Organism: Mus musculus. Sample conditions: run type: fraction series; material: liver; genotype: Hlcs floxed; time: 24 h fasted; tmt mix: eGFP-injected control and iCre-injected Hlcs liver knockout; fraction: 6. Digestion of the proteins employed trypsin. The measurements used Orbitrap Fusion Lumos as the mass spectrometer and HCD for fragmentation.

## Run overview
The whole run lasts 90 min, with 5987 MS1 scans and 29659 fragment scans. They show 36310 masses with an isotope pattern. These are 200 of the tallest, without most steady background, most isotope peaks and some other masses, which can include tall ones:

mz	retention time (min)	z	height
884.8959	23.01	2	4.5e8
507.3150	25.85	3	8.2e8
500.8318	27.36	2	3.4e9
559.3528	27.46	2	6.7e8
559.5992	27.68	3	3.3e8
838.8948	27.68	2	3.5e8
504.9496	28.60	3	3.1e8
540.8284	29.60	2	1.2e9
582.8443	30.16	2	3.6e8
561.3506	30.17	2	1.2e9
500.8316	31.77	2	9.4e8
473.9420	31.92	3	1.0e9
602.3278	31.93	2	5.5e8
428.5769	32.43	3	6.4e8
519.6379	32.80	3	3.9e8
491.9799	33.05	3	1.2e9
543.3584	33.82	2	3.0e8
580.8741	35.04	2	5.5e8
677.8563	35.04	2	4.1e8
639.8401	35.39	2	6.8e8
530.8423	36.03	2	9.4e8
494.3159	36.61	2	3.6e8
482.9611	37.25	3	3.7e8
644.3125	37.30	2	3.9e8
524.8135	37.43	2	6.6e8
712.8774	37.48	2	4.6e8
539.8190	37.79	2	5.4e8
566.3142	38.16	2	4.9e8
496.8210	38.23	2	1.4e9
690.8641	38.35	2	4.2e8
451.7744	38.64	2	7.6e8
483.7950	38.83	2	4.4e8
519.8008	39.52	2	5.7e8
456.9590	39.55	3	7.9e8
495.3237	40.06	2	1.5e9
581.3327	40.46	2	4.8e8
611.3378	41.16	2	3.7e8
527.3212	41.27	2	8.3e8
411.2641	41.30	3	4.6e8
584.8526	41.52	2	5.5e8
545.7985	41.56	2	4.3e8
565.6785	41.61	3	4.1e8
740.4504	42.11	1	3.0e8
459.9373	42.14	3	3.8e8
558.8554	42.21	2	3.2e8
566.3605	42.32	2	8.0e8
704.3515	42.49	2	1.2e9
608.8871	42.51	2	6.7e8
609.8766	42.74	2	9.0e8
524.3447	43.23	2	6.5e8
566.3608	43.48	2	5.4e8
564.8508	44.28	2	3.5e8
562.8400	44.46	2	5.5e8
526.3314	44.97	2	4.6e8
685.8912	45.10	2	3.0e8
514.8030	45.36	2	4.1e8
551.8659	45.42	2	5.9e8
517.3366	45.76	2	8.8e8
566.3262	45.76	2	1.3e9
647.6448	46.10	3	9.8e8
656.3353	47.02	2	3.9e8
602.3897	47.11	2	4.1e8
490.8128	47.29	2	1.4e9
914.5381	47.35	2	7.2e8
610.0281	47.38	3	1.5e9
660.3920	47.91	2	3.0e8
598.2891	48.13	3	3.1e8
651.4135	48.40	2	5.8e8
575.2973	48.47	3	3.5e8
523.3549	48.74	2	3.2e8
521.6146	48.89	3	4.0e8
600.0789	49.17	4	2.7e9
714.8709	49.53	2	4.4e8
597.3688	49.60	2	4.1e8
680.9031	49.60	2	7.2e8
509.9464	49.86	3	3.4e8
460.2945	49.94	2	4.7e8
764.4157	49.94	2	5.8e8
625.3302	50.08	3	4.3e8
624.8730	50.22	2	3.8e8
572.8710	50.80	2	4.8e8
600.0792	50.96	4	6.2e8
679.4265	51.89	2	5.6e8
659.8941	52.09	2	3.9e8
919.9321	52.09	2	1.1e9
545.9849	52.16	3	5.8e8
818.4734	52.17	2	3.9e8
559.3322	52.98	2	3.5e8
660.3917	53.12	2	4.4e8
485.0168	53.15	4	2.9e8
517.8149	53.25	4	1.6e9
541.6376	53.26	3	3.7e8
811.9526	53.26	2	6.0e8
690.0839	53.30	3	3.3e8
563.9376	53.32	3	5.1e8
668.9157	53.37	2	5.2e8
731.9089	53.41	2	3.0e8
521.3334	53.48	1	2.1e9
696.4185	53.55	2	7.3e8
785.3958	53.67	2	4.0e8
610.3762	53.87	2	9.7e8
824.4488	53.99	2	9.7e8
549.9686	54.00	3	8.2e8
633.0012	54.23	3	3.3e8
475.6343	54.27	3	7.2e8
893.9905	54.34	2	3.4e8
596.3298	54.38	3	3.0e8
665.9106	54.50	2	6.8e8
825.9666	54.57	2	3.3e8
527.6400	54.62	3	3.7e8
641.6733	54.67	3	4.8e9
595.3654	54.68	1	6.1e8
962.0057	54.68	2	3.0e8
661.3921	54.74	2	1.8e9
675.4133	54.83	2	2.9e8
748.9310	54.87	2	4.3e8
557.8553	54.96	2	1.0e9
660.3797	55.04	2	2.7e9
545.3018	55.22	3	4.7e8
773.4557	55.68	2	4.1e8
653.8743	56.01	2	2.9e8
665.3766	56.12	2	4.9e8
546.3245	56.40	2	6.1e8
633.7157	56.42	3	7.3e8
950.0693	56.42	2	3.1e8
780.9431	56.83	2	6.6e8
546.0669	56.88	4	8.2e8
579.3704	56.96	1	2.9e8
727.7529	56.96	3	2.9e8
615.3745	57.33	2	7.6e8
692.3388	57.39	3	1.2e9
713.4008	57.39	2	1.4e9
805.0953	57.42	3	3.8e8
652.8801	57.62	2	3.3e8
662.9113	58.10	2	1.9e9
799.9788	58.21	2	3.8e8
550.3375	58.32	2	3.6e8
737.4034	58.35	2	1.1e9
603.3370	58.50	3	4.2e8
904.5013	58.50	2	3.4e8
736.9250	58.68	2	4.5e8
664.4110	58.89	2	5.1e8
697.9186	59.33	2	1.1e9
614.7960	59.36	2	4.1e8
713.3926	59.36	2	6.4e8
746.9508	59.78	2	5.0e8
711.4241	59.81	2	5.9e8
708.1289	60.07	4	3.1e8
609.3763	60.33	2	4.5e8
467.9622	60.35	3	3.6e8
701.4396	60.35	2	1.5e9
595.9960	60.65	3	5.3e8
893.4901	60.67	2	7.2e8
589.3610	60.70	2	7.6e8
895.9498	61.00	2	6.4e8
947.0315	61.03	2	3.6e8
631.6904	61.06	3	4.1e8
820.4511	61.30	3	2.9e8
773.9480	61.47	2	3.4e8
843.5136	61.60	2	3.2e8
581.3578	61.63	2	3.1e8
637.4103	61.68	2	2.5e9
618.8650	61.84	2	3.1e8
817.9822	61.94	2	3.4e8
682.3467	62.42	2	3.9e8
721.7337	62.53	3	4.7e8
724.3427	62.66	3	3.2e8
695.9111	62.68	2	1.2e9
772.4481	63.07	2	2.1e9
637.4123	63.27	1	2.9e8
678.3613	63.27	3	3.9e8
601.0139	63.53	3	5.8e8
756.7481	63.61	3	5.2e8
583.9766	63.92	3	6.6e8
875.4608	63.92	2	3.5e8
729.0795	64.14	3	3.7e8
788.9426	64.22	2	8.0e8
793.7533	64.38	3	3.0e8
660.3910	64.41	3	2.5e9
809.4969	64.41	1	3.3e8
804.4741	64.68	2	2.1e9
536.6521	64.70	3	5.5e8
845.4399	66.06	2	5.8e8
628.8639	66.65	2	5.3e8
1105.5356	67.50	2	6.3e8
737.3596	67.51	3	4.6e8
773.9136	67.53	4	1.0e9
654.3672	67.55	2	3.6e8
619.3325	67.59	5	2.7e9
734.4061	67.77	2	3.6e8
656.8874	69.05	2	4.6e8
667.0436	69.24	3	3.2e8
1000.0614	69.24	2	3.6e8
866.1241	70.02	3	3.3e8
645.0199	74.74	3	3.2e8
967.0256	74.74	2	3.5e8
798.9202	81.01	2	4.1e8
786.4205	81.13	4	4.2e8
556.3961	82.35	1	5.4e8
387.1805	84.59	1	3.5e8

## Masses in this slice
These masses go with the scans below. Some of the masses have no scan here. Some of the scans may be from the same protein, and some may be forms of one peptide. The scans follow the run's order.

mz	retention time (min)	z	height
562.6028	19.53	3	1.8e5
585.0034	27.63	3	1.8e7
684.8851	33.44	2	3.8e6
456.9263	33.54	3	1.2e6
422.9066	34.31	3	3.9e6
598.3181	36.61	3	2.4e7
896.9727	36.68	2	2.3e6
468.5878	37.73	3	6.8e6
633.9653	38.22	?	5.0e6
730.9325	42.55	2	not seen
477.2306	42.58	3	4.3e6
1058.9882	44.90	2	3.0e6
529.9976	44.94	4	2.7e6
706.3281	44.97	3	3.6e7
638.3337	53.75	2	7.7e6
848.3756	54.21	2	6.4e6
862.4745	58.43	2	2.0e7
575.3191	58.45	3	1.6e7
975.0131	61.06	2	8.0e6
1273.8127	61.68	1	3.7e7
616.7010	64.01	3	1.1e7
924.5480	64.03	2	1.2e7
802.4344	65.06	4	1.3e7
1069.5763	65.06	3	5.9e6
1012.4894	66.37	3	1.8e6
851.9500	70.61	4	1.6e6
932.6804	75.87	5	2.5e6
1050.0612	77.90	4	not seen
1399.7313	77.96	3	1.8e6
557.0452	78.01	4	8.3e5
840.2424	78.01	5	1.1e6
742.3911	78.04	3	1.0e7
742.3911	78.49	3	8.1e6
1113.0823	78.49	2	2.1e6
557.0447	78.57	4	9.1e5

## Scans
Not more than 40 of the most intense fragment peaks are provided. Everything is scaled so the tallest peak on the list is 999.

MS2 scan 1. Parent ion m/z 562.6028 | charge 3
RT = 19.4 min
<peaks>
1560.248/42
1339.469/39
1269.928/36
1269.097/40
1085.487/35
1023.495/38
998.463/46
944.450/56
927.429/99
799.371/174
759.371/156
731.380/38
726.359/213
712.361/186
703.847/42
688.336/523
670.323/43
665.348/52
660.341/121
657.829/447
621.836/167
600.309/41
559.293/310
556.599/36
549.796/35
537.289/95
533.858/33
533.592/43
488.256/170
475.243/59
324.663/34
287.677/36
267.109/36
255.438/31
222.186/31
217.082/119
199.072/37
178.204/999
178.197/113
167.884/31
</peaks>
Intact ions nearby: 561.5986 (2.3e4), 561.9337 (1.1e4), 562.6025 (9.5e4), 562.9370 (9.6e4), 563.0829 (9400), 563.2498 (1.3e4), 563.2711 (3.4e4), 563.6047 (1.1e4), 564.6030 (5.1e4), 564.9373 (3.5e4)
Ion assignments: 688.336 b4+ | 657.829 b10++ | 559.293 b3+ | 726.359 b11++ | 799.371 y7+ | 488.256 b2+ | 759.371 b5+ | 660.341 a4+ | 217.082 y2-H2O+ | 927.429 y8+ | 944.450 b7+ | 998.463 y9+ | 670.323 b4-H2O+ | 731.380 a5+ | 267.109 internal HE | 556.599 precursor-H2O+++
Call: (tmt)-EEAEAQGVRDHES
Conf.: 99%

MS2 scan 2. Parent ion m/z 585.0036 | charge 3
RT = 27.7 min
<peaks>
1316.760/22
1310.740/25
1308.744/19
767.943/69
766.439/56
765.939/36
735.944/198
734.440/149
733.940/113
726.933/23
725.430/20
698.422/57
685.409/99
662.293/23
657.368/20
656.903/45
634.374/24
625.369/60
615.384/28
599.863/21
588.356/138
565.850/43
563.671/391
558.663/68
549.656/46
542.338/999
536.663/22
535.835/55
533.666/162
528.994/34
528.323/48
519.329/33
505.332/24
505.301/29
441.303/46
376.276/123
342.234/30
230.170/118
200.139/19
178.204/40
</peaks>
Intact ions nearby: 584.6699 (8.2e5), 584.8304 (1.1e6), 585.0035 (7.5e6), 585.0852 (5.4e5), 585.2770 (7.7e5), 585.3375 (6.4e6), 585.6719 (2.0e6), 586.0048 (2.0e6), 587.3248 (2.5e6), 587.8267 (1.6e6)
Ion assignments: 563.671 precursor-CH4SO+++ | 588.356 y3+ | 376.276 y1+ | 230.170 cleaved tag | 565.850 y6++ | 615.384 y7++
Call: (tmt)-M(ox)M(ox)VANK(tmt)PDK(tmt)
Conf.: 90%

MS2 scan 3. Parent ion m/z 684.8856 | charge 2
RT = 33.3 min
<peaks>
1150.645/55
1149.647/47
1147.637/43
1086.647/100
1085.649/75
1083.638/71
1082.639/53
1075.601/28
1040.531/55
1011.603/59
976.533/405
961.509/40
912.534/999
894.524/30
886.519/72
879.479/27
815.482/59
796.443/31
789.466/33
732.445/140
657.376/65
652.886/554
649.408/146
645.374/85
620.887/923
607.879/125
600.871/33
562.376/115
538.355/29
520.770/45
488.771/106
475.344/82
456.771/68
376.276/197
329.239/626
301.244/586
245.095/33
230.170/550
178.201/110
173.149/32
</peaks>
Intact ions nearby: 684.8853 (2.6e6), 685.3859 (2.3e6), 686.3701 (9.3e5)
Ion assignments: 329.239 b1+ | 301.244 a1+ | 652.886 precursor-CH4SO++ | 230.170 cleaved tag | 976.533 y7-CH4SO+ | 376.276 y1+ | 649.408 y4+ | 732.445 y5-CH4SO+ | 562.376 y3+ | 488.771 y7-CH4SO++ | 475.344 y2+ | 1040.531 y7+ | 520.770 y7++ | 796.443 y5+ | 879.479 y6-CH4SO+
Call: (tmt)-VPM(ox)M(ox)SSVK(tmt)
Conf.: 99%

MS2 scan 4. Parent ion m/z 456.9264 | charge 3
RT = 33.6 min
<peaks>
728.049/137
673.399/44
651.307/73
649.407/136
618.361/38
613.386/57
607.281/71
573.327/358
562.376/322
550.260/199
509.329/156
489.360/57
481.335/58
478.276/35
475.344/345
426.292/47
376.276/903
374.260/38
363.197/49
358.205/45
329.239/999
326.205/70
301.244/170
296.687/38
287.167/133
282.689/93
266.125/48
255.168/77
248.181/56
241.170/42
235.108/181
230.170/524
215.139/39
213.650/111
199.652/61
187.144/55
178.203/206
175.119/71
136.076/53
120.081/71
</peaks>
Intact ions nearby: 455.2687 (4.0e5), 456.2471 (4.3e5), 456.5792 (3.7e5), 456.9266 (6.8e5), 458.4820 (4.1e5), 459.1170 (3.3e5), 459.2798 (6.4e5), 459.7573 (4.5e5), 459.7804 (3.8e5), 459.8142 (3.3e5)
The same neutral mass as scan 3, at another charge and at about the same time. Shared peaks include scan 3's b1+, y1+, y2+, y3+ and y4+.
Ion assignments: 329.239 b1+ | 376.276 y1+ | 230.170 cleaved tag | 573.327 b3+ | 475.344 y2+ | 562.376 y3+ | 301.244 a1+ | 509.329 b3-CH4SO+ | 649.407 y4+ | 426.292 b2+
Call: (tmt)-VPM(ox)M(ox)SSVK(tmt)
Conf.: 99%

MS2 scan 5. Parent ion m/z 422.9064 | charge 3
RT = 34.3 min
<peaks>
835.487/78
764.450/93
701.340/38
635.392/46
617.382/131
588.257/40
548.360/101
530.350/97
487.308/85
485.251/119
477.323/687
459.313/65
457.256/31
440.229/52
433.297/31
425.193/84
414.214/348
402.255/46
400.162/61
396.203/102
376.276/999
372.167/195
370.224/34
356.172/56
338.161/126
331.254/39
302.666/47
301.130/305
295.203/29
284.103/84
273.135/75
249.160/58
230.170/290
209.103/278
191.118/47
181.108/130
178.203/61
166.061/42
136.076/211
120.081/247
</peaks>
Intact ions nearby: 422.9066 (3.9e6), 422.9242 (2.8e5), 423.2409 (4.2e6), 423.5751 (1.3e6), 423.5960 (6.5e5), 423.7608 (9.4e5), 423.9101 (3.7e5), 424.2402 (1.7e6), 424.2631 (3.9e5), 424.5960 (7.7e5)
Ion assignments: 376.276 y1+ | 477.323 y2+ | 414.214 b3+ | 301.130 internal YH | 230.170 cleaved tag | 209.103 internal HA | 120.081 Imm-F | 136.076 Imm-Y | 372.167 internal YHA | 617.382 y4-H2O+ | 181.108 internal HA-CO | 485.251 b4+ | 396.203 b3-H2O+ | 548.360 y3+ | 530.350 y3-H2O+ | 764.450 y5-H2O+ | 835.487 y6-H2O+ | 273.135 internal YH-CO | 459.313 y2-H2O+ | 249.160 a2+ | 356.172 internal HAF | 635.392 y4+ | 701.340 b6-H2O+ | 457.256 a4+
Call: LYHAFSATK(tmt)
Conf.: 99%

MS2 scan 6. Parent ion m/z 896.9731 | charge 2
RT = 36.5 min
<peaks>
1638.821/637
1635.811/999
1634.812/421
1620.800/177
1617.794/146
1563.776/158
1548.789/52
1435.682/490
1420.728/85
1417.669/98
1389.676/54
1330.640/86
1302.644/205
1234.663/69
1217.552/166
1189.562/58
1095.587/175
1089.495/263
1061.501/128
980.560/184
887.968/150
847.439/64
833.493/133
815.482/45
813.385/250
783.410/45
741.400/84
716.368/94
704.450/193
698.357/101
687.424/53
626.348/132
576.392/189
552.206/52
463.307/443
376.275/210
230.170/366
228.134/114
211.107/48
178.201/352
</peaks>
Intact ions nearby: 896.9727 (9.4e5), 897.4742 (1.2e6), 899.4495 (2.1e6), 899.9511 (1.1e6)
Ion assignments: 463.307 y2+ | 230.170 cleaved tag | 1089.495 b9+ | 813.385 b7+ | 376.275 y1+ | 1302.644 a11+ | 704.450 y4+ | 576.392 y3+ | 980.560 y6+ | 1095.587 y7+ | 1217.552 b10+ | 887.968 precursor-H2O++ | 833.493 y5+ | 626.348 y8++ | 1061.501 a9+ | 228.134 b2+ | 698.357 b6+ | 1417.669 b12+ | 1330.640 b11+ | 1420.728 y10-NH3+ | 1234.663 y8-NH3+ | 847.439 y12++ | 1189.562 a10+ | 1389.676 a12+ | 687.424 y4-NH3+ | 1548.789 y11-NH3+ | 211.107 b2-NH3+ | 815.482 y5-H2O+ | 783.410 y11++
Call: VQQGERDFEQISK(tmt)
Conf.: 99%

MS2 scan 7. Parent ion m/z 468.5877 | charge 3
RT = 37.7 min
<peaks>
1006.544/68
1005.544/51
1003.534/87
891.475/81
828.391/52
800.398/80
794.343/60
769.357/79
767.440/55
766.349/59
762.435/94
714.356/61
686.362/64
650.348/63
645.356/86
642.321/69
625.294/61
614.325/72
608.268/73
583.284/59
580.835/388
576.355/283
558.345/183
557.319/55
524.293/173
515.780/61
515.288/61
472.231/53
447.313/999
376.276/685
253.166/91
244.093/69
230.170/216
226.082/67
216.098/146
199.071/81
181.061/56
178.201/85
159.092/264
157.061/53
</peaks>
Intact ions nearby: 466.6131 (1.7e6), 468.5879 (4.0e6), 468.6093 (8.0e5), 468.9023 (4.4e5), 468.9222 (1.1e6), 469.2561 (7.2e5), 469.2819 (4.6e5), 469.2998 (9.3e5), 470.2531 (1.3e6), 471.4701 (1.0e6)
Ion assignments: 447.313 y2+ | 376.276 y1+ | 580.835 y7++ | 576.355 y3+ | 159.092 Imm-W | 230.170 cleaved tag | 558.345 y3-H2O+ | 524.293 y6++ | 216.098 a2+ | 762.435 y4+ | 645.356 y8++ | 891.475 y5+ | 614.325 a5+ | 244.093 b2+ | 642.321 b5+ | 226.082 b2-H2O+ | 515.780 y6-NH3++ | 625.294 b5-NH3+ | 515.288 y6-H2O++ | 472.231 internal REW
Call: NEIREWEAK(tmt)
Conf.: 99%

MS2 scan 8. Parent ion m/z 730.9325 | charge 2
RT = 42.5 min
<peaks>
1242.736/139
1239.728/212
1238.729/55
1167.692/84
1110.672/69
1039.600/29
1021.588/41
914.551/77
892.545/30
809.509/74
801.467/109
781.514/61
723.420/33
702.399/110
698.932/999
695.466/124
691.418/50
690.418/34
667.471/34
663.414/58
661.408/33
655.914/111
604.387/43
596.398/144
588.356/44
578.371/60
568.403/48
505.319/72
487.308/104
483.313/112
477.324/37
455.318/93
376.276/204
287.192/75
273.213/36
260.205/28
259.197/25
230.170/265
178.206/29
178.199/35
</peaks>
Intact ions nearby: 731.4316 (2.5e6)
Ion assignments: 698.932 precursor-CH4SO++ | 230.170 cleaved tag | 376.276 y1+ | 596.398 b4+ | 695.466 b5+ | 483.313 b3+ | 702.399 y4-CH4SO+ | 801.467 y5-CH4SO+ | 487.308 y2-H2O+ | 455.318 a3+ | 914.551 y6-CH4SO+ | 287.192 b1+ | 809.509 b6+ | 505.319 y2+ | 1110.672 y8-CH4SO+ | 781.514 a6+ | 568.403 a4+ | 588.356 y3-CH4SO+ | 1021.588 b8-CH4SO+ | 667.471 a5+ | 892.545 b7-CH4SO+ | 259.197 a1+
Call: (tmt)-GPVLVNM(ox)EK(tmt)
Conf.: 99%

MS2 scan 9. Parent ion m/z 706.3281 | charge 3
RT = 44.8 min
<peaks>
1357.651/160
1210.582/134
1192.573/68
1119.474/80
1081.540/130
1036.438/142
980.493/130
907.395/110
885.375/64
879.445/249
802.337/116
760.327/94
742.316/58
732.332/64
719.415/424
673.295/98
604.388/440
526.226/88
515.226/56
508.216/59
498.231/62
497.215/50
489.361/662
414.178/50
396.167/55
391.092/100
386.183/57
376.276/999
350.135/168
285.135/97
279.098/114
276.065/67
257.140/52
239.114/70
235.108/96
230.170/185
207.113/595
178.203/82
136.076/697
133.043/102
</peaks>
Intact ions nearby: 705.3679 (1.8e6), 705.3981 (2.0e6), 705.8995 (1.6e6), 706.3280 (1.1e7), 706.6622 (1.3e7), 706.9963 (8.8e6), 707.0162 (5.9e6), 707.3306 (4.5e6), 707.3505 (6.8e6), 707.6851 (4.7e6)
Ion assignments: 376.276 y1+ | 136.076 Imm-Y | 489.361 y2+ | 207.113 a2+ | 604.388 y3+ | 719.415 y4+ | 879.445 y5+ | 230.170 cleaved tag | 350.135 b3+ | 1357.651 y9+ | 1036.438 b9+ | 1210.582 y8+ | 1081.540 y7+ | 980.493 y6+ | 279.098 internal YD | 907.395 b8+ | 133.043 Imm-C(cam) | 391.092 internal C(cam)DD | 285.135 internal HF | 235.108 b2+ | 760.327 b7+ | 1119.474 b10-H2O+ | 239.114 internal TH | 1192.573 y8-H2O+ | 276.065 internal C(cam)D | 732.332 a7+ | 742.316 b7-H2O+ | 386.183 internal THF | 515.226 internal THFE | 396.167 internal HFE-H2O | 257.140 internal HF-CO | 414.178 internal HFE
Call: AYDATTHFETTC(cam)DDIK(tmt)
Conf.: 99%

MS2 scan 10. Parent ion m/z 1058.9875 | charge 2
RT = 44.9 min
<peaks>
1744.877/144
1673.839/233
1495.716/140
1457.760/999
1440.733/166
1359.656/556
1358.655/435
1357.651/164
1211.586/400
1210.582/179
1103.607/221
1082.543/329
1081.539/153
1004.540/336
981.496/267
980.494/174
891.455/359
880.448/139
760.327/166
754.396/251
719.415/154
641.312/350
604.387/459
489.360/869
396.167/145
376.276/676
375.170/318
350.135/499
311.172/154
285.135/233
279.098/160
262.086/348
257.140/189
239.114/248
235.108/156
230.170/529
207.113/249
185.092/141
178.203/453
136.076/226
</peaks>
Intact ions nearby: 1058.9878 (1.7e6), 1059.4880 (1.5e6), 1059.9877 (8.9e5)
Same neutral mass as scan 9, in a different charge state and at about the same time. Shared peaks include that scan's y1+, y2+, y3+, y4+, y6+, y7+, y8+ and y9+.
Ion assignments: 489.360 y2+ | 376.276 y1+ | 230.170 cleaved tag | 350.135 b3+ | 604.387 y3+ | 207.113 a2+ | 136.076 Imm-Y | 1210.582 y8+ | 980.494 y6+ | 760.327 b7+ | 1357.651 y9+ | 235.108 b2+ | 719.415 y4+ | 1081.539 y7+
Call: AYDATTHFETTC(cam)DDIK(tmt)
Conf.: 99%

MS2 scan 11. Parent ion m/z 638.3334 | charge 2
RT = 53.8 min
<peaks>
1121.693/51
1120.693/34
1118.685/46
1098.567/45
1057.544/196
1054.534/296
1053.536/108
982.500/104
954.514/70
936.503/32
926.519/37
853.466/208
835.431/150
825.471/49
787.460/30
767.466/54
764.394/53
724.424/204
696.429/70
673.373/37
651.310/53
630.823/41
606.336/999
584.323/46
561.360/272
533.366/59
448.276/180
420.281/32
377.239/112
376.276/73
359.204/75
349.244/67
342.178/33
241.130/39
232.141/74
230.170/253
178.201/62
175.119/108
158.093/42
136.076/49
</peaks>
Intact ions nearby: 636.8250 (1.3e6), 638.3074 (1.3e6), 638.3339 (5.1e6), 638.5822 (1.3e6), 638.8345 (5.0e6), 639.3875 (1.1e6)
Ion assignments: 606.336 precursor-CH4SO++ | 561.360 b3+ | 230.170 cleaved tag | 853.466 b5+ | 724.424 b4+ | 448.276 b2+ | 835.431 y7-CH4SO+ | 377.239 b1+ | 175.119 y1+ | 359.204 y3-CH4SO+ | 696.429 a4+ | 954.514 b6+ | 349.244 a1+ | 533.366 a3+ | 764.394 y6-CH4SO+ | 651.310 y5-CH4SO+ | 825.471 a5+ | 136.076 Imm-Y | 158.093 y1-NH3+ | 926.519 a6+ | 420.281 a2+ | 936.503 b6-H2O+
Call: (tmt)-FAIYETM(ox)R
Conf.: 99%

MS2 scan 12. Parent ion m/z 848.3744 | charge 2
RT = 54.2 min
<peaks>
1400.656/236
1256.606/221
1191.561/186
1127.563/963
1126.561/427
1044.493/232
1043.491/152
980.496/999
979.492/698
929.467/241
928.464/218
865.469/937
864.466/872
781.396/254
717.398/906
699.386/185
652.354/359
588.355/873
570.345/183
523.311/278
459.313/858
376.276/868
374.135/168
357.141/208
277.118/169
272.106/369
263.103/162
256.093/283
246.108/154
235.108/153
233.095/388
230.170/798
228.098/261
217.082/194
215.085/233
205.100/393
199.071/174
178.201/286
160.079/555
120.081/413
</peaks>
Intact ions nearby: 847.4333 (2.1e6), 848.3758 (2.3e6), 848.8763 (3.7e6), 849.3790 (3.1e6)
Ion assignments: 865.469 y5-CH4SO+ M+1 | 717.398 y4-CH4SO+ | 588.355 y3-CH4SO+ | 864.466 y5-CH4SO+ | 376.276 y1+ | 459.313 y2-CH4SO+ | 230.170 cleaved tag | 979.492 y6-CH4SO+ | 1126.561 y7-CH4SO+ | 120.081 Imm-F | 205.100 a2+ | 233.095 b2+ | 272.106 b3-H2O+ | 652.354 y3+ | 523.311 y2+ | 228.098 internal TGS-H2O | 781.396 y4+ | 929.467 y5+ M+1 | 215.085 b2-H2O+ | 928.464 y5+ | 246.108 internal TGS | 1043.491 y6+
Call: MTGSEFDFEEM(ox)K(tmt)
Conf.: 99%

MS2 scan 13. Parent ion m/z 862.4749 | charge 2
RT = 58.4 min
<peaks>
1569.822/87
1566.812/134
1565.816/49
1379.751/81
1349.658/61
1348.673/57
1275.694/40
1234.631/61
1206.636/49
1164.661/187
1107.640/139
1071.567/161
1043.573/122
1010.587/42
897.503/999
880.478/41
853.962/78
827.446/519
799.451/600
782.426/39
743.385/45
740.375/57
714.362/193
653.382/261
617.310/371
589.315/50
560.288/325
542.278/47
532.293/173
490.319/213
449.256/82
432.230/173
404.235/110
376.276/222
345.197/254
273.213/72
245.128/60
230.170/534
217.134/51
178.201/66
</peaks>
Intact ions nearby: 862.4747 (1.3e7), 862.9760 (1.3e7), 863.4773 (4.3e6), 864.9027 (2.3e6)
Ion assignments: 897.503 y5+ | 799.451 a6+ | 230.170 cleaved tag | 827.446 b6+ | 617.310 b4+ | 560.288 b3+ | 653.382 y3+ | 345.197 b1+ | 376.276 y1+ | 490.319 y2+ | 714.362 b5+ | 1164.661 y8+ | 432.230 b2+ | 532.293 a3+ | 1071.567 b8+ | 1107.640 y7+ | 1043.573 a8+ | 404.235 a2+ | 449.256 y5++ | 1379.751 y10+ | 853.962 precursor-NH3++ | 1234.631 b9+ | 245.128 internal PF | 1348.673 b10+ | 217.134 internal PF-CO | 589.315 a4+ | 1206.636 a9+ | 542.278 b3-H2O+ | 1010.587 y6+ | 880.478 y5-NH3+ | 1275.694 y9-NH3+
Call: (tmt)-DSQGPLPFYNK(tmt)
Conf.: 99%

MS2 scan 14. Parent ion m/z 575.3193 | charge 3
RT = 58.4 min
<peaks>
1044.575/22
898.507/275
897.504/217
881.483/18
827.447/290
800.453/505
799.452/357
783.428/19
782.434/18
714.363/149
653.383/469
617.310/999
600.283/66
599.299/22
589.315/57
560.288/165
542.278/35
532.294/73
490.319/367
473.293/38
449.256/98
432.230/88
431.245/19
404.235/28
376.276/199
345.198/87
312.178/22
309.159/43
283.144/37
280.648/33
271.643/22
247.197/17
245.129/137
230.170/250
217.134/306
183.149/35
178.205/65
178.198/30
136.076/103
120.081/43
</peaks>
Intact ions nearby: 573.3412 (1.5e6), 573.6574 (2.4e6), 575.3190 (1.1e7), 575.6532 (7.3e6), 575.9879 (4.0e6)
The same neutral mass as scan 13, in a different charge state and at about the same time. Shared peaks include that scan's b4+, b5+, b6+, y1+, y2+, y3+, y5+ and y5++.
Ion assignments: 617.310 b4+ | 800.453 y4+ | 653.383 y3+ | 490.319 y2+ | 799.452 a6+ | 217.134 internal PF-CO | 827.447 b6+ | 230.170 cleaved tag | 897.504 y5+ | 376.276 y1+ | 560.288 b3+ | 714.363 b5+ | 245.129 internal PF | 136.076 Imm-Y | 449.256 y5++ | 432.230 b2+ | 345.198 b1+ | 532.294 a3+ | 600.283 b4-NH3+ | 589.315 a4+ | 120.081 Imm-F | 473.293 y2-NH3+ | 542.278 b3-H2O+ | 404.235 a2+ | 599.299 b4-H2O+ | 783.428 y4-NH3+
Call: (tmt)-DSQGPLPFYNK(tmt)
Conf.: 99%

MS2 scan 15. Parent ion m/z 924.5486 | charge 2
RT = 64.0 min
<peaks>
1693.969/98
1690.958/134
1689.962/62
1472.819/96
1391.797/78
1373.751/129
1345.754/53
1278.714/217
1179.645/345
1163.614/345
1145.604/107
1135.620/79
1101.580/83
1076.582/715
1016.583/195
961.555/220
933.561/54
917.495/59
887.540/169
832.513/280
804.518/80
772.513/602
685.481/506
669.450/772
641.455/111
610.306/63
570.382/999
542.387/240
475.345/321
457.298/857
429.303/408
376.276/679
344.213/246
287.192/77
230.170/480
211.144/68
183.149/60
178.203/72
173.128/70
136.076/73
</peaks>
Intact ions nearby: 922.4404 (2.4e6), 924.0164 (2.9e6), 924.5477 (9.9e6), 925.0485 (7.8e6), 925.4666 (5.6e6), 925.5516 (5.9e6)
Ion assignments: 570.382 b4+ | 457.298 b3+ | 669.450 b5+ | 1076.582 b8+ | 376.276 y1+ | 772.513 y5+ | 685.481 y4+ | 230.170 cleaved tag | 429.303 a3+ | 1163.614 b9+ | 1179.645 y8+ | 475.345 y2+ | 832.513 b6+ | 344.213 b2+ | 542.387 a4+ | 961.555 b7+ | 1278.714 y9+ | 1016.583 y7+ | 887.540 y6+ | 1373.751 b11+ | 641.455 a5+ | 1145.604 b9-H2O+ | 1472.819 b12+ | 804.518 a6+ | 1135.620 a9+ | 1391.797 y10+ | 287.192 b1+ | 136.076 Imm-Y | 211.144 internal PL | 183.149 internal PL-CO | 933.561 a7+ | 1345.754 a11+
Call: (tmt)-GGLIVYEDSPLVK(tmt)
Conf.: 99%

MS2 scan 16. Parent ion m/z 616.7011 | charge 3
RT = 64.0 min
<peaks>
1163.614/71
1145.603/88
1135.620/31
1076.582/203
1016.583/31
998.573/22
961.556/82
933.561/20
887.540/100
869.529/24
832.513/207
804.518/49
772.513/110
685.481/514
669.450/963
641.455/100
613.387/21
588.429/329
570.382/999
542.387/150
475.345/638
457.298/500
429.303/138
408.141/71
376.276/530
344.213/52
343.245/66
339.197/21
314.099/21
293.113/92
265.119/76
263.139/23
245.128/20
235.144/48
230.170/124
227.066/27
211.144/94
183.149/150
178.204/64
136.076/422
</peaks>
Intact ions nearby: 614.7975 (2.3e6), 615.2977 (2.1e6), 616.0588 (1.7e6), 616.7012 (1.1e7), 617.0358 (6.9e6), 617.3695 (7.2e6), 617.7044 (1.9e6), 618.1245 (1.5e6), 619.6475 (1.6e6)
Same neutral mass as scan 15, at another charge and at about the same time. Recurring here: that scan's b8+, b9+, y1+, y2+, y4+, y5+, y6+ and y7+.
Ion assignments: 570.382 b4+ | 669.450 b5+ | 475.345 y2+ | 376.276 y1+ | 685.481 y4+ | 457.298 b3+ | 136.076 Imm-Y | 588.429 y3+ | 832.513 b6+ | 1076.582 b8+ | 183.149 internal PL-CO | 542.387 a4+ | 429.303 a3+ | 230.170 cleaved tag | 772.513 y5+ | 641.455 a5+ | 887.540 y6+ | 211.144 internal PL | 293.113 internal YE | 1145.603 b9-H2O+ | 961.556 b7+ | 265.119 internal YE-CO | 1163.614 b9+ | 408.141 internal YED | 343.245 y4++ | 344.213 b2+ | 804.518 a6+ | 235.144 internal VY-CO | 1135.620 a9+ | 1016.583 y7+ | 869.529 y6-H2O+ | 263.139 internal VY | 998.573 y7-H2O+ | 933.561 a7+
Call: (tmt)-GGLIVYEDSPLVK(tmt)
Conf.: 99%

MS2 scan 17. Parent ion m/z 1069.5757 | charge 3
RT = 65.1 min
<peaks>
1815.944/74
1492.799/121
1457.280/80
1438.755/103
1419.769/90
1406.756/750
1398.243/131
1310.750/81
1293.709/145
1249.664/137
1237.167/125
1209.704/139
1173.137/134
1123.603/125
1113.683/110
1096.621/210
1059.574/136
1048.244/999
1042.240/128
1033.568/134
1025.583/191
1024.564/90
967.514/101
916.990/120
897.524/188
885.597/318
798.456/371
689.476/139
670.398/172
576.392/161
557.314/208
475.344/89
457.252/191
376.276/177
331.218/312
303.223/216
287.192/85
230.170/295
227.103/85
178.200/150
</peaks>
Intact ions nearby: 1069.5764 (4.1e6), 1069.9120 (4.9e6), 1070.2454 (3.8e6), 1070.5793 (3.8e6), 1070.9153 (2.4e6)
Ion assignments: 1048.244 precursor-CH4SO+++ | 1406.756 y26-CH4SO++ | 798.456 b5+ | 331.218 b1+ | 230.170 cleaved tag | 303.223 a1+ | 1096.621 b8+ | 557.314 b3+ | 457.252 y4+ | 1025.583 b7+ | 897.524 b6+ | 670.398 b4+ | 1209.704 b9+ | 1438.755 y26++ | 1310.750 b10+
Call: (tmt)-TPEIQVQALTGPNQGITEILM(ox)NRPNAR
Conf.: 90%

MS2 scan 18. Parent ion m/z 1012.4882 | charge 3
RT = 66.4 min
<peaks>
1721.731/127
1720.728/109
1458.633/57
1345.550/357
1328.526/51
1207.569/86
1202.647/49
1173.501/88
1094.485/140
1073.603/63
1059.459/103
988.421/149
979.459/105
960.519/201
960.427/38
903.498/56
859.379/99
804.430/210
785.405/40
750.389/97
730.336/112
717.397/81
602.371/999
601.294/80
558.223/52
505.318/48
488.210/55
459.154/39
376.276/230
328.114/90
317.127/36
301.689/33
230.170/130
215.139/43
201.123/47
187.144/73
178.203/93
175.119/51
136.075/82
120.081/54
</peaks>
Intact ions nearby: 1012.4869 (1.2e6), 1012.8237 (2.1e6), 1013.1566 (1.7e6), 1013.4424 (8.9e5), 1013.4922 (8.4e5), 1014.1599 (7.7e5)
Ion assignments: 602.371 y3+ | 1345.550 b12+ | 376.276 y1+ | 804.430 y5+ | 960.519 y7+ | 988.421 b8+ | 230.170 cleaved tag | 1721.731 b15+ M+1 | 730.336 b6+ | 1720.728 b15+ | 1059.459 b9+ | 859.379 b7+ | 1173.501 b10+ | 717.397 y4+ | 601.294 b5+ | 1073.603 y8+ | 1458.633 b13+ | 903.498 y6+ | 488.210 b4+ | 120.081 Imm-F | 1328.526 b12-NH3+ | 1202.647 y9+ | 505.318 y2+ | 960.427 a8+ | 301.689 y3++
Call: SRDEIEEEANGDIFDIEIGVSDPEK(tmt)
Conf.: 99%

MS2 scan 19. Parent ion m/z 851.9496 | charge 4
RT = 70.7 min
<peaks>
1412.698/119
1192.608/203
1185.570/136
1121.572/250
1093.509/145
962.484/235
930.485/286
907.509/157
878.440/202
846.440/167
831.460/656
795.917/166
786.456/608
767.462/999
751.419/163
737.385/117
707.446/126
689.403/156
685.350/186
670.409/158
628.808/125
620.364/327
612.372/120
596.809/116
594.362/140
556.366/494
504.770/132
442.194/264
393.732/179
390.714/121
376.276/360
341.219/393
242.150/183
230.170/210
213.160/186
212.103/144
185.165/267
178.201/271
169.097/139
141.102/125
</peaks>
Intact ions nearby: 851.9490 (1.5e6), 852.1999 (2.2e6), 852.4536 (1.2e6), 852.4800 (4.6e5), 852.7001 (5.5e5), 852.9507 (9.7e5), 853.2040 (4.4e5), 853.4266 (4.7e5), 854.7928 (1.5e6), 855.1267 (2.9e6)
Ion assignments: 767.462 y5-CH4SO+ | 831.460 y5+ | 556.366 y3-CH4SO+ | 341.219 b3+ | 376.276 y1+ | 620.364 y3+ | 930.485 y16-CH4SO++ | 185.165 a2+ | 442.194 internal PATGD | 1121.572 y8-CH4SO+ | 962.484 y16++ | 230.170 cleaved tag | 1192.608 y9-CH4SO+ | 878.440 y14++ | 685.350 y10++ | 213.160 b2+ | 242.150 internal LAG | 846.440 y14-CH4SO++ | 670.409 y4-CH4SO+ | 594.362 b6-H2O+ | 1185.570 y8+ | 707.446 b7-H2O+ | 628.808 y9++ | 612.372 b6+ | 596.809 y9-CH4SO++
Call: VIQLGTLVDNLTVDPATGDILAGC(cam)HPNPM(ox)K(tmt)
Conf.: 85%

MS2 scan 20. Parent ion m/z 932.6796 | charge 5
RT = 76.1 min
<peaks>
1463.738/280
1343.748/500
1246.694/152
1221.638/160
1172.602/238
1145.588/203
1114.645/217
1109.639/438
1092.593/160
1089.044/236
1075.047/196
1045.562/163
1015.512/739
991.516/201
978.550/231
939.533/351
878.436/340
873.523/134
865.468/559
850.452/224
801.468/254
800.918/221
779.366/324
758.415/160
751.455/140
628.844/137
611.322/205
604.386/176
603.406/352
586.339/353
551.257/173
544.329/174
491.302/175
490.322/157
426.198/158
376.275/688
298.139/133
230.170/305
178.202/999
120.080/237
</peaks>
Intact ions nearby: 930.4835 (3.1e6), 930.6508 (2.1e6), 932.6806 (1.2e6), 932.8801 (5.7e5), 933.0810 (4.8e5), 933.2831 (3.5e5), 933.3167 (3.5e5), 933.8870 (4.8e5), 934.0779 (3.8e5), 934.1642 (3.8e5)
Ion assignments: 376.275 y1+ | 865.468 b5+ | 1343.748 y10+ | 1109.639 y8+ | 603.406 b3+ | 939.533 y6+ | 230.170 cleaved tag | 1463.738 b10+ | 801.468 b5-CH4SO+ | 1172.602 y20++ | 120.080 Imm-F | 978.550 b6+ | 604.386 y3+ | 491.302 y2+ | 1092.593 b7+ | 1221.638 b8+ | 426.198 internal PEAQ | 490.322 b2+ | 1246.694 y9+ | 751.455 y4+ | 298.139 internal PEA
Call: (tmt)-IFLM(ox)DLNEQNPEAQALEISGGLDQESLNPHGISTFIDK(tmt) with an M+1 precursor
Conf.: 85%

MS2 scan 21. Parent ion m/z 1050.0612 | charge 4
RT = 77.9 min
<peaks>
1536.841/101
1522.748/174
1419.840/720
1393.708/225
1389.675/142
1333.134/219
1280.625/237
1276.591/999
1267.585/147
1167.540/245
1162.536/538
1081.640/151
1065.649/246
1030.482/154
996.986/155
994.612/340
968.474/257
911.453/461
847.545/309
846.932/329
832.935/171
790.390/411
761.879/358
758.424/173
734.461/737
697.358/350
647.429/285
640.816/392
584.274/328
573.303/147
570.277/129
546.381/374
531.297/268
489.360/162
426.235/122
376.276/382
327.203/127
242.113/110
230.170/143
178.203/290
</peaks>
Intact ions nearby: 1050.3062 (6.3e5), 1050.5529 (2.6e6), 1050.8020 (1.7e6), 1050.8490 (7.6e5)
Ion assignments: 1276.591 b21++ | 734.461 y5+ | 1419.840 y12+ | 1162.536 b19++ | 911.453 b14++ | 790.390 b12++ | 640.816 b9++ | 376.276 y1+ | 546.381 y3+ | 761.879 b11++ | 697.358 b10++ | 994.612 y7+ | 846.932 b13++ | 584.274 b8++ | 847.545 y6+ | 647.429 y4+ | 531.297 b3+ | 968.474 b15++ | 1065.649 y8+ | 1167.540 b8+ | 1280.625 b9+ | 1393.708 b10+ | 1333.134 b22++ | 1522.748 b11+ | 489.360 y2+ | 996.986 b16++ | 1030.482 b7+ | 573.303 internal PSGLAF | 1267.585 b21-H2O++ | 230.170 cleaved tag | 1389.675 b23++ | 426.235 internal PSGLA | 242.113 internal PSG
Call: (tmt)-ATEPQNC(cam)HLIEGLENGSEDIDILPSGLAFISTGLK(tmt)
Conf.: 90%

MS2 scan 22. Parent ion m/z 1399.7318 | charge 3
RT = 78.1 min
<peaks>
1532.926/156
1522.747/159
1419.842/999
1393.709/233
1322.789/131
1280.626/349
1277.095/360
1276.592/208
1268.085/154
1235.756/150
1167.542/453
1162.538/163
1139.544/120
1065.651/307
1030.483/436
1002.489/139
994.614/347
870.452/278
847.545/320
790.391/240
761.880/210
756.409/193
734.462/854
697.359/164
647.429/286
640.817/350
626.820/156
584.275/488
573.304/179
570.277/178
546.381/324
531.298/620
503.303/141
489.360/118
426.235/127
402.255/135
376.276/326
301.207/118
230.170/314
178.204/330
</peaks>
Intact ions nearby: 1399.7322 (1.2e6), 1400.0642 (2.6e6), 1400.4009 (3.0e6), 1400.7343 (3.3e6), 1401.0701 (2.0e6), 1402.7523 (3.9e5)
Same neutral mass as scan 21, in a different charge state and at about the same time. Recurring here: that scan's y2+, y3+, y4+, y5+, y6+, y7+, y8+ and y12+.
Ion assignments: 1419.842 y12+ | 734.462 y5+ | 531.298 b3+ | 584.275 b8++ | 1167.542 b8+ | 1030.483 b7+ | 1277.095 b21++ M+1 | 640.817 b9++ | 1280.626 b9+ | 994.614 y7+ | 376.276 y1+ | 546.381 y3+ | 847.545 y6+ | 230.170 cleaved tag | 1065.651 y8+ | 647.429 y4+ | 870.452 b6+ | 790.391 b12++ | 1393.709 b10+ | 761.880 b11++ | 1276.592 b21++ | 756.409 b5+ | 573.304 internal PSGLAF | 697.359 b10++ | 1162.538 b19++ | 1522.747 b11+ | 1532.926 y13+ | 1268.085 b21-NH3++ | 1235.756 y10+ | 503.303 a3+ | 1002.489 a7+ | 402.255 b2+ | 1322.789 y11+ | 426.235 internal PSGLA | 1139.544 a8+ | 301.207 b1+ | 489.360 y2+
Call: (tmt)-ATEPQNC(cam)HLIEGLENGSEDIDILPSGLAFISTGLK(tmt)
Conf.: 99%

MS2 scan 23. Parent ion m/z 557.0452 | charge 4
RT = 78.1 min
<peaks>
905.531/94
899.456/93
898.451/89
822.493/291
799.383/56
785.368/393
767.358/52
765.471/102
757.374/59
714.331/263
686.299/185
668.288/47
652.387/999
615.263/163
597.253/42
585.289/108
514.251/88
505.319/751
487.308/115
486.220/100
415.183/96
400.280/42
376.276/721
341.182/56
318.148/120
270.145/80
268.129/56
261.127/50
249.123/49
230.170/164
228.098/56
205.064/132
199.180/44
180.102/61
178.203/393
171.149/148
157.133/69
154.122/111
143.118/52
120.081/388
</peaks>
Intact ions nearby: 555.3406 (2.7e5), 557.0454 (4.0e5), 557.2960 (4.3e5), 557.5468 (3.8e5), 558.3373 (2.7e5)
Ion assignments: 652.387 y3+ | 505.319 y2+ | 376.276 y1+ | 785.368 b8+ | 120.081 Imm-F | 822.493 y5+ | 714.331 b7+ | 230.170 cleaved tag | 615.263 internal PSTEAE | 205.064 internal M(ox)G | 318.148 internal LM(ox)G | 487.308 y2-H2O+ | 585.289 b6+ | 765.471 y4+ | 486.220 internal PSTEA | 415.183 internal PSTE | 905.531 y6-CH4SO+ | 899.456 b9+ M+1 | 898.451 b9+ | 514.251 b5+ | 757.374 a8+ | 767.358 b8-H2O+ | 261.127 internal LM(ox)
Call: VPSTEAEALASSLM(ox)GLFEK(tmt)
Conf.: 99%

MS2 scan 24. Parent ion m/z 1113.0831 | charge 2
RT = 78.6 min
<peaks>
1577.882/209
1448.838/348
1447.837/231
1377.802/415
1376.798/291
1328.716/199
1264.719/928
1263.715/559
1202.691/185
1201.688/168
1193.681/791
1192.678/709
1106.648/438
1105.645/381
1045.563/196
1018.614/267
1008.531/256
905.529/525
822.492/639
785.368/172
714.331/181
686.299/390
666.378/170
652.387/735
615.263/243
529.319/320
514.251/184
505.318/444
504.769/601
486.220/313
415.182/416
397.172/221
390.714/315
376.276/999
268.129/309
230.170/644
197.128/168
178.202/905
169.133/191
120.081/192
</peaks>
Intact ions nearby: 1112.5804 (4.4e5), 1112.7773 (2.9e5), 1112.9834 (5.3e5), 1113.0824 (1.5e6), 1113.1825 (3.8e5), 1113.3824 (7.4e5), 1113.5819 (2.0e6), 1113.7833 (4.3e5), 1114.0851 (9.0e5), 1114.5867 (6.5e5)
The same neutral mass as scan 23, at another charge and at about the same time. The peaks in common include scan 23's b5+, b7+, b8+, y1+, y2+, y3+ and y5+.
Ion assignments: 376.276 y1+ | 1193.681 y9-CH4SO+ M+1 | 652.387 y3+ | 1192.678 y9-CH4SO+ | 230.170 cleaved tag | 822.492 y5+ | 1263.715 y10-CH4SO+ | 905.529 y6-CH4SO+ | 505.318 y2+ | 1106.648 y8-CH4SO+ M+1 | 415.182 internal PSTE | 1377.802 y11-CH4SO+ M+1 | 1105.645 y8-CH4SO+ | 1448.838 y12-CH4SO+ M+1 | 486.220 internal PSTEA | 1376.798 y11-CH4SO+ | 1018.614 y7-CH4SO+ | 615.263 internal PSTEAE | 1447.837 y12-CH4SO+ | 120.081 Imm-F | 169.133 a2+ | 514.251 b5+ | 714.331 b7+ | 785.368 b8+ | 197.128 b2+
Call: VPSTEAEALASSLM(ox)GLFEK(tmt)
Conf.: 90%

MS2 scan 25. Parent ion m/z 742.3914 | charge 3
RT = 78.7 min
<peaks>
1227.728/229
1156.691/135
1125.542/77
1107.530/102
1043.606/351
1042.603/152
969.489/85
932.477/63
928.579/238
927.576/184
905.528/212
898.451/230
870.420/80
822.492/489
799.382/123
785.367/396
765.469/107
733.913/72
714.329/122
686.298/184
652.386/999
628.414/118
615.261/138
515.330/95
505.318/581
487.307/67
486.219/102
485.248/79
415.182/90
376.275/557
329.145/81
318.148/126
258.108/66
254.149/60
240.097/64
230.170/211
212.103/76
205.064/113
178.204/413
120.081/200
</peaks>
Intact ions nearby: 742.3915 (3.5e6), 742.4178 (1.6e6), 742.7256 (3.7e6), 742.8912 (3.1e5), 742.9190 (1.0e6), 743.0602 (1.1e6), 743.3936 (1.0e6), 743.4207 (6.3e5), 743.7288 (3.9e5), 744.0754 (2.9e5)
Same neutral mass as scan 23, at another charge. Recurring here: that scan's b7+, b8+, b9+, y1+, y2+, y3+, y4+ and y5+.
Ion assignments: 652.386 y3+ | 505.318 y2+ | 376.275 y1+ | 822.492 y5+ | 785.367 b8+ | 898.451 b9+ | 905.528 y6-CH4SO+ | 230.170 cleaved tag | 120.081 Imm-F | 615.261 internal PSTEAE | 318.148 internal LM(ox)G | 714.329 b7+ | 205.064 internal M(ox)G | 765.469 y4+ | 486.219 internal PSTEA | 415.182 internal PSTE | 969.489 b10+ | 1125.542 b12-H2O+ | 487.307 y2-H2O+
Call: VPSTEAEALASSLM(ox)GLFEK(tmt)
Conf.: 99%

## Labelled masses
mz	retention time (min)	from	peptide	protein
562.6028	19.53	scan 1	(tmt)-EEAEAQGVRDHES	Hdgf
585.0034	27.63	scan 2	(tmt)-M(ox)M(ox)VANK(tmt)PDK(tmt)	Snx2
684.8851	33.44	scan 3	(tmt)-VPM(ox)M(ox)SSVK(tmt)	Serping1
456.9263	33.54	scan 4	(tmt)-VPM(ox)M(ox)SSVK(tmt)	Serping1
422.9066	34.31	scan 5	LYHAFSATK(tmt)	Serping1
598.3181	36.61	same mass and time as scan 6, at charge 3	VQQGERDFEQISK(tmt)	Snx2
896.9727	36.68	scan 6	VQQGERDFEQISK(tmt)	Snx2
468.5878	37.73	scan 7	NEIREWEAK(tmt)	Snx2
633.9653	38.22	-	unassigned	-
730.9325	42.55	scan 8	(tmt)-GPVLVNM(ox)EK(tmt)	Vwa8
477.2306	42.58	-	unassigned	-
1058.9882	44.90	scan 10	AYDATTHFETTC(cam)DDIK(tmt)	Gdi2
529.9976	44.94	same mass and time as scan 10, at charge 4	AYDATTHFETTC(cam)DDIK(tmt)	Gdi2
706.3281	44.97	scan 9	AYDATTHFETTC(cam)DDIK(tmt)	Gdi2
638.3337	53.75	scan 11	(tmt)-FAIYETM(ox)R	Slc25a10
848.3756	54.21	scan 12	MTGSEFDFEEM(ox)K(tmt)	Gdi2
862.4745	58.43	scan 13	(tmt)-DSQGPLPFYNK(tmt)	Slc25a10
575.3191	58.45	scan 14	(tmt)-DSQGPLPFYNK(tmt)	Slc25a10
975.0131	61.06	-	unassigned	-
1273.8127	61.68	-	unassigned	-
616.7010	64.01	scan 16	(tmt)-GGLIVYEDSPLVK(tmt)	Vwa8
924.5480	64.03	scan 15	(tmt)-GGLIVYEDSPLVK(tmt)	Vwa8
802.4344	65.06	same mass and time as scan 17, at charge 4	(tmt)-TPEIQVQALTGPNQGITEILM(ox)NRPNAR	Echdc2
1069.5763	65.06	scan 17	(tmt)-TPEIQVQALTGPNQGITEILM(ox)NRPNAR	Echdc2
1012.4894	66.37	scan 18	SRDEIEEEANGDIFDIEIGVSDPEK(tmt)	Snx2
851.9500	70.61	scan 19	VIQLGTLVDNLTVDPATGDILAGC(cam)HPNPM(ox)K(tmt)	Pon3
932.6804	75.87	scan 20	(tmt)-IFLM(ox)DLNEQNPEAQALEISGGLDQESLNPHGISTFIDK(tmt) with an M+1 precursor	Pon3
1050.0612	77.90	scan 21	(tmt)-ATEPQNC(cam)HLIEGLENGSEDIDILPSGLAFISTGLK(tmt)	Pon3
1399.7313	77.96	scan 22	(tmt)-ATEPQNC(cam)HLIEGLENGSEDIDILPSGLAFISTGLK(tmt)	Pon3
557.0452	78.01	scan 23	VPSTEAEALASSLM(ox)GLFEK(tmt)	Gdi2
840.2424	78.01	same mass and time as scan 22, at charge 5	(tmt)-ATEPQNC(cam)HLIEGLENGSEDIDILPSGLAFISTGLK(tmt)	Pon3
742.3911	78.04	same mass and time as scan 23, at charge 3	VPSTEAEALASSLM(ox)GLFEK(tmt)	Gdi2
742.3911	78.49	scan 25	VPSTEAEALASSLM(ox)GLFEK(tmt)	Gdi2
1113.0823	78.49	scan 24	VPSTEAEALASSLM(ox)GLFEK(tmt)	Gdi2
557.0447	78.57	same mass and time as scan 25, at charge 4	VPSTEAEALASSLM(ox)GLFEK(tmt)	Gdi2

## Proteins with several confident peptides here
- Scans 2, 6, 7 and 18: 4 peptides of Sorting nexin-2 (Snx2, Q9CWK8). These scans cover residues 127-151, 434-442 and 448-469 of its 519 residues.
- Scans 3, 4 and 5: 2 peptides of Plasma protease C1 inhibitor (Serping1, P97290). These scans cover residues 158-166 and 326-333 of its 504 residues.
- Scans 8, 15 and 16: 2 peptides of von Willebrand factor A domain-containing protein 8 (Vwa8, Q8CC88). These scans cover residues 823-835 and 1075-1083 of its 1905 residues.
- Scans 9, 10, 12, 23, 24 and 25: 3 peptides of Rab GDP dissociation inhibitor beta (Gdi2, Q61598). These scans cover residues 119-137, 403-418 and 424-435 of its 445 residues.
- Scans 11, 13 and 14: 2 peptides of Mitochondrial dicarboxylate carrier (Slc25a10, Q9QZD8). These scans cover residues 78-85 and 91-101 of its 287 residues.
- Scans 19, 20, 21 and 22: 3 peptides of Serum paraoxonase/lactonase 3 (Pon3, Q62087). These scans cover residues 36-70, 85-122 and 260-289 of its 354 residues.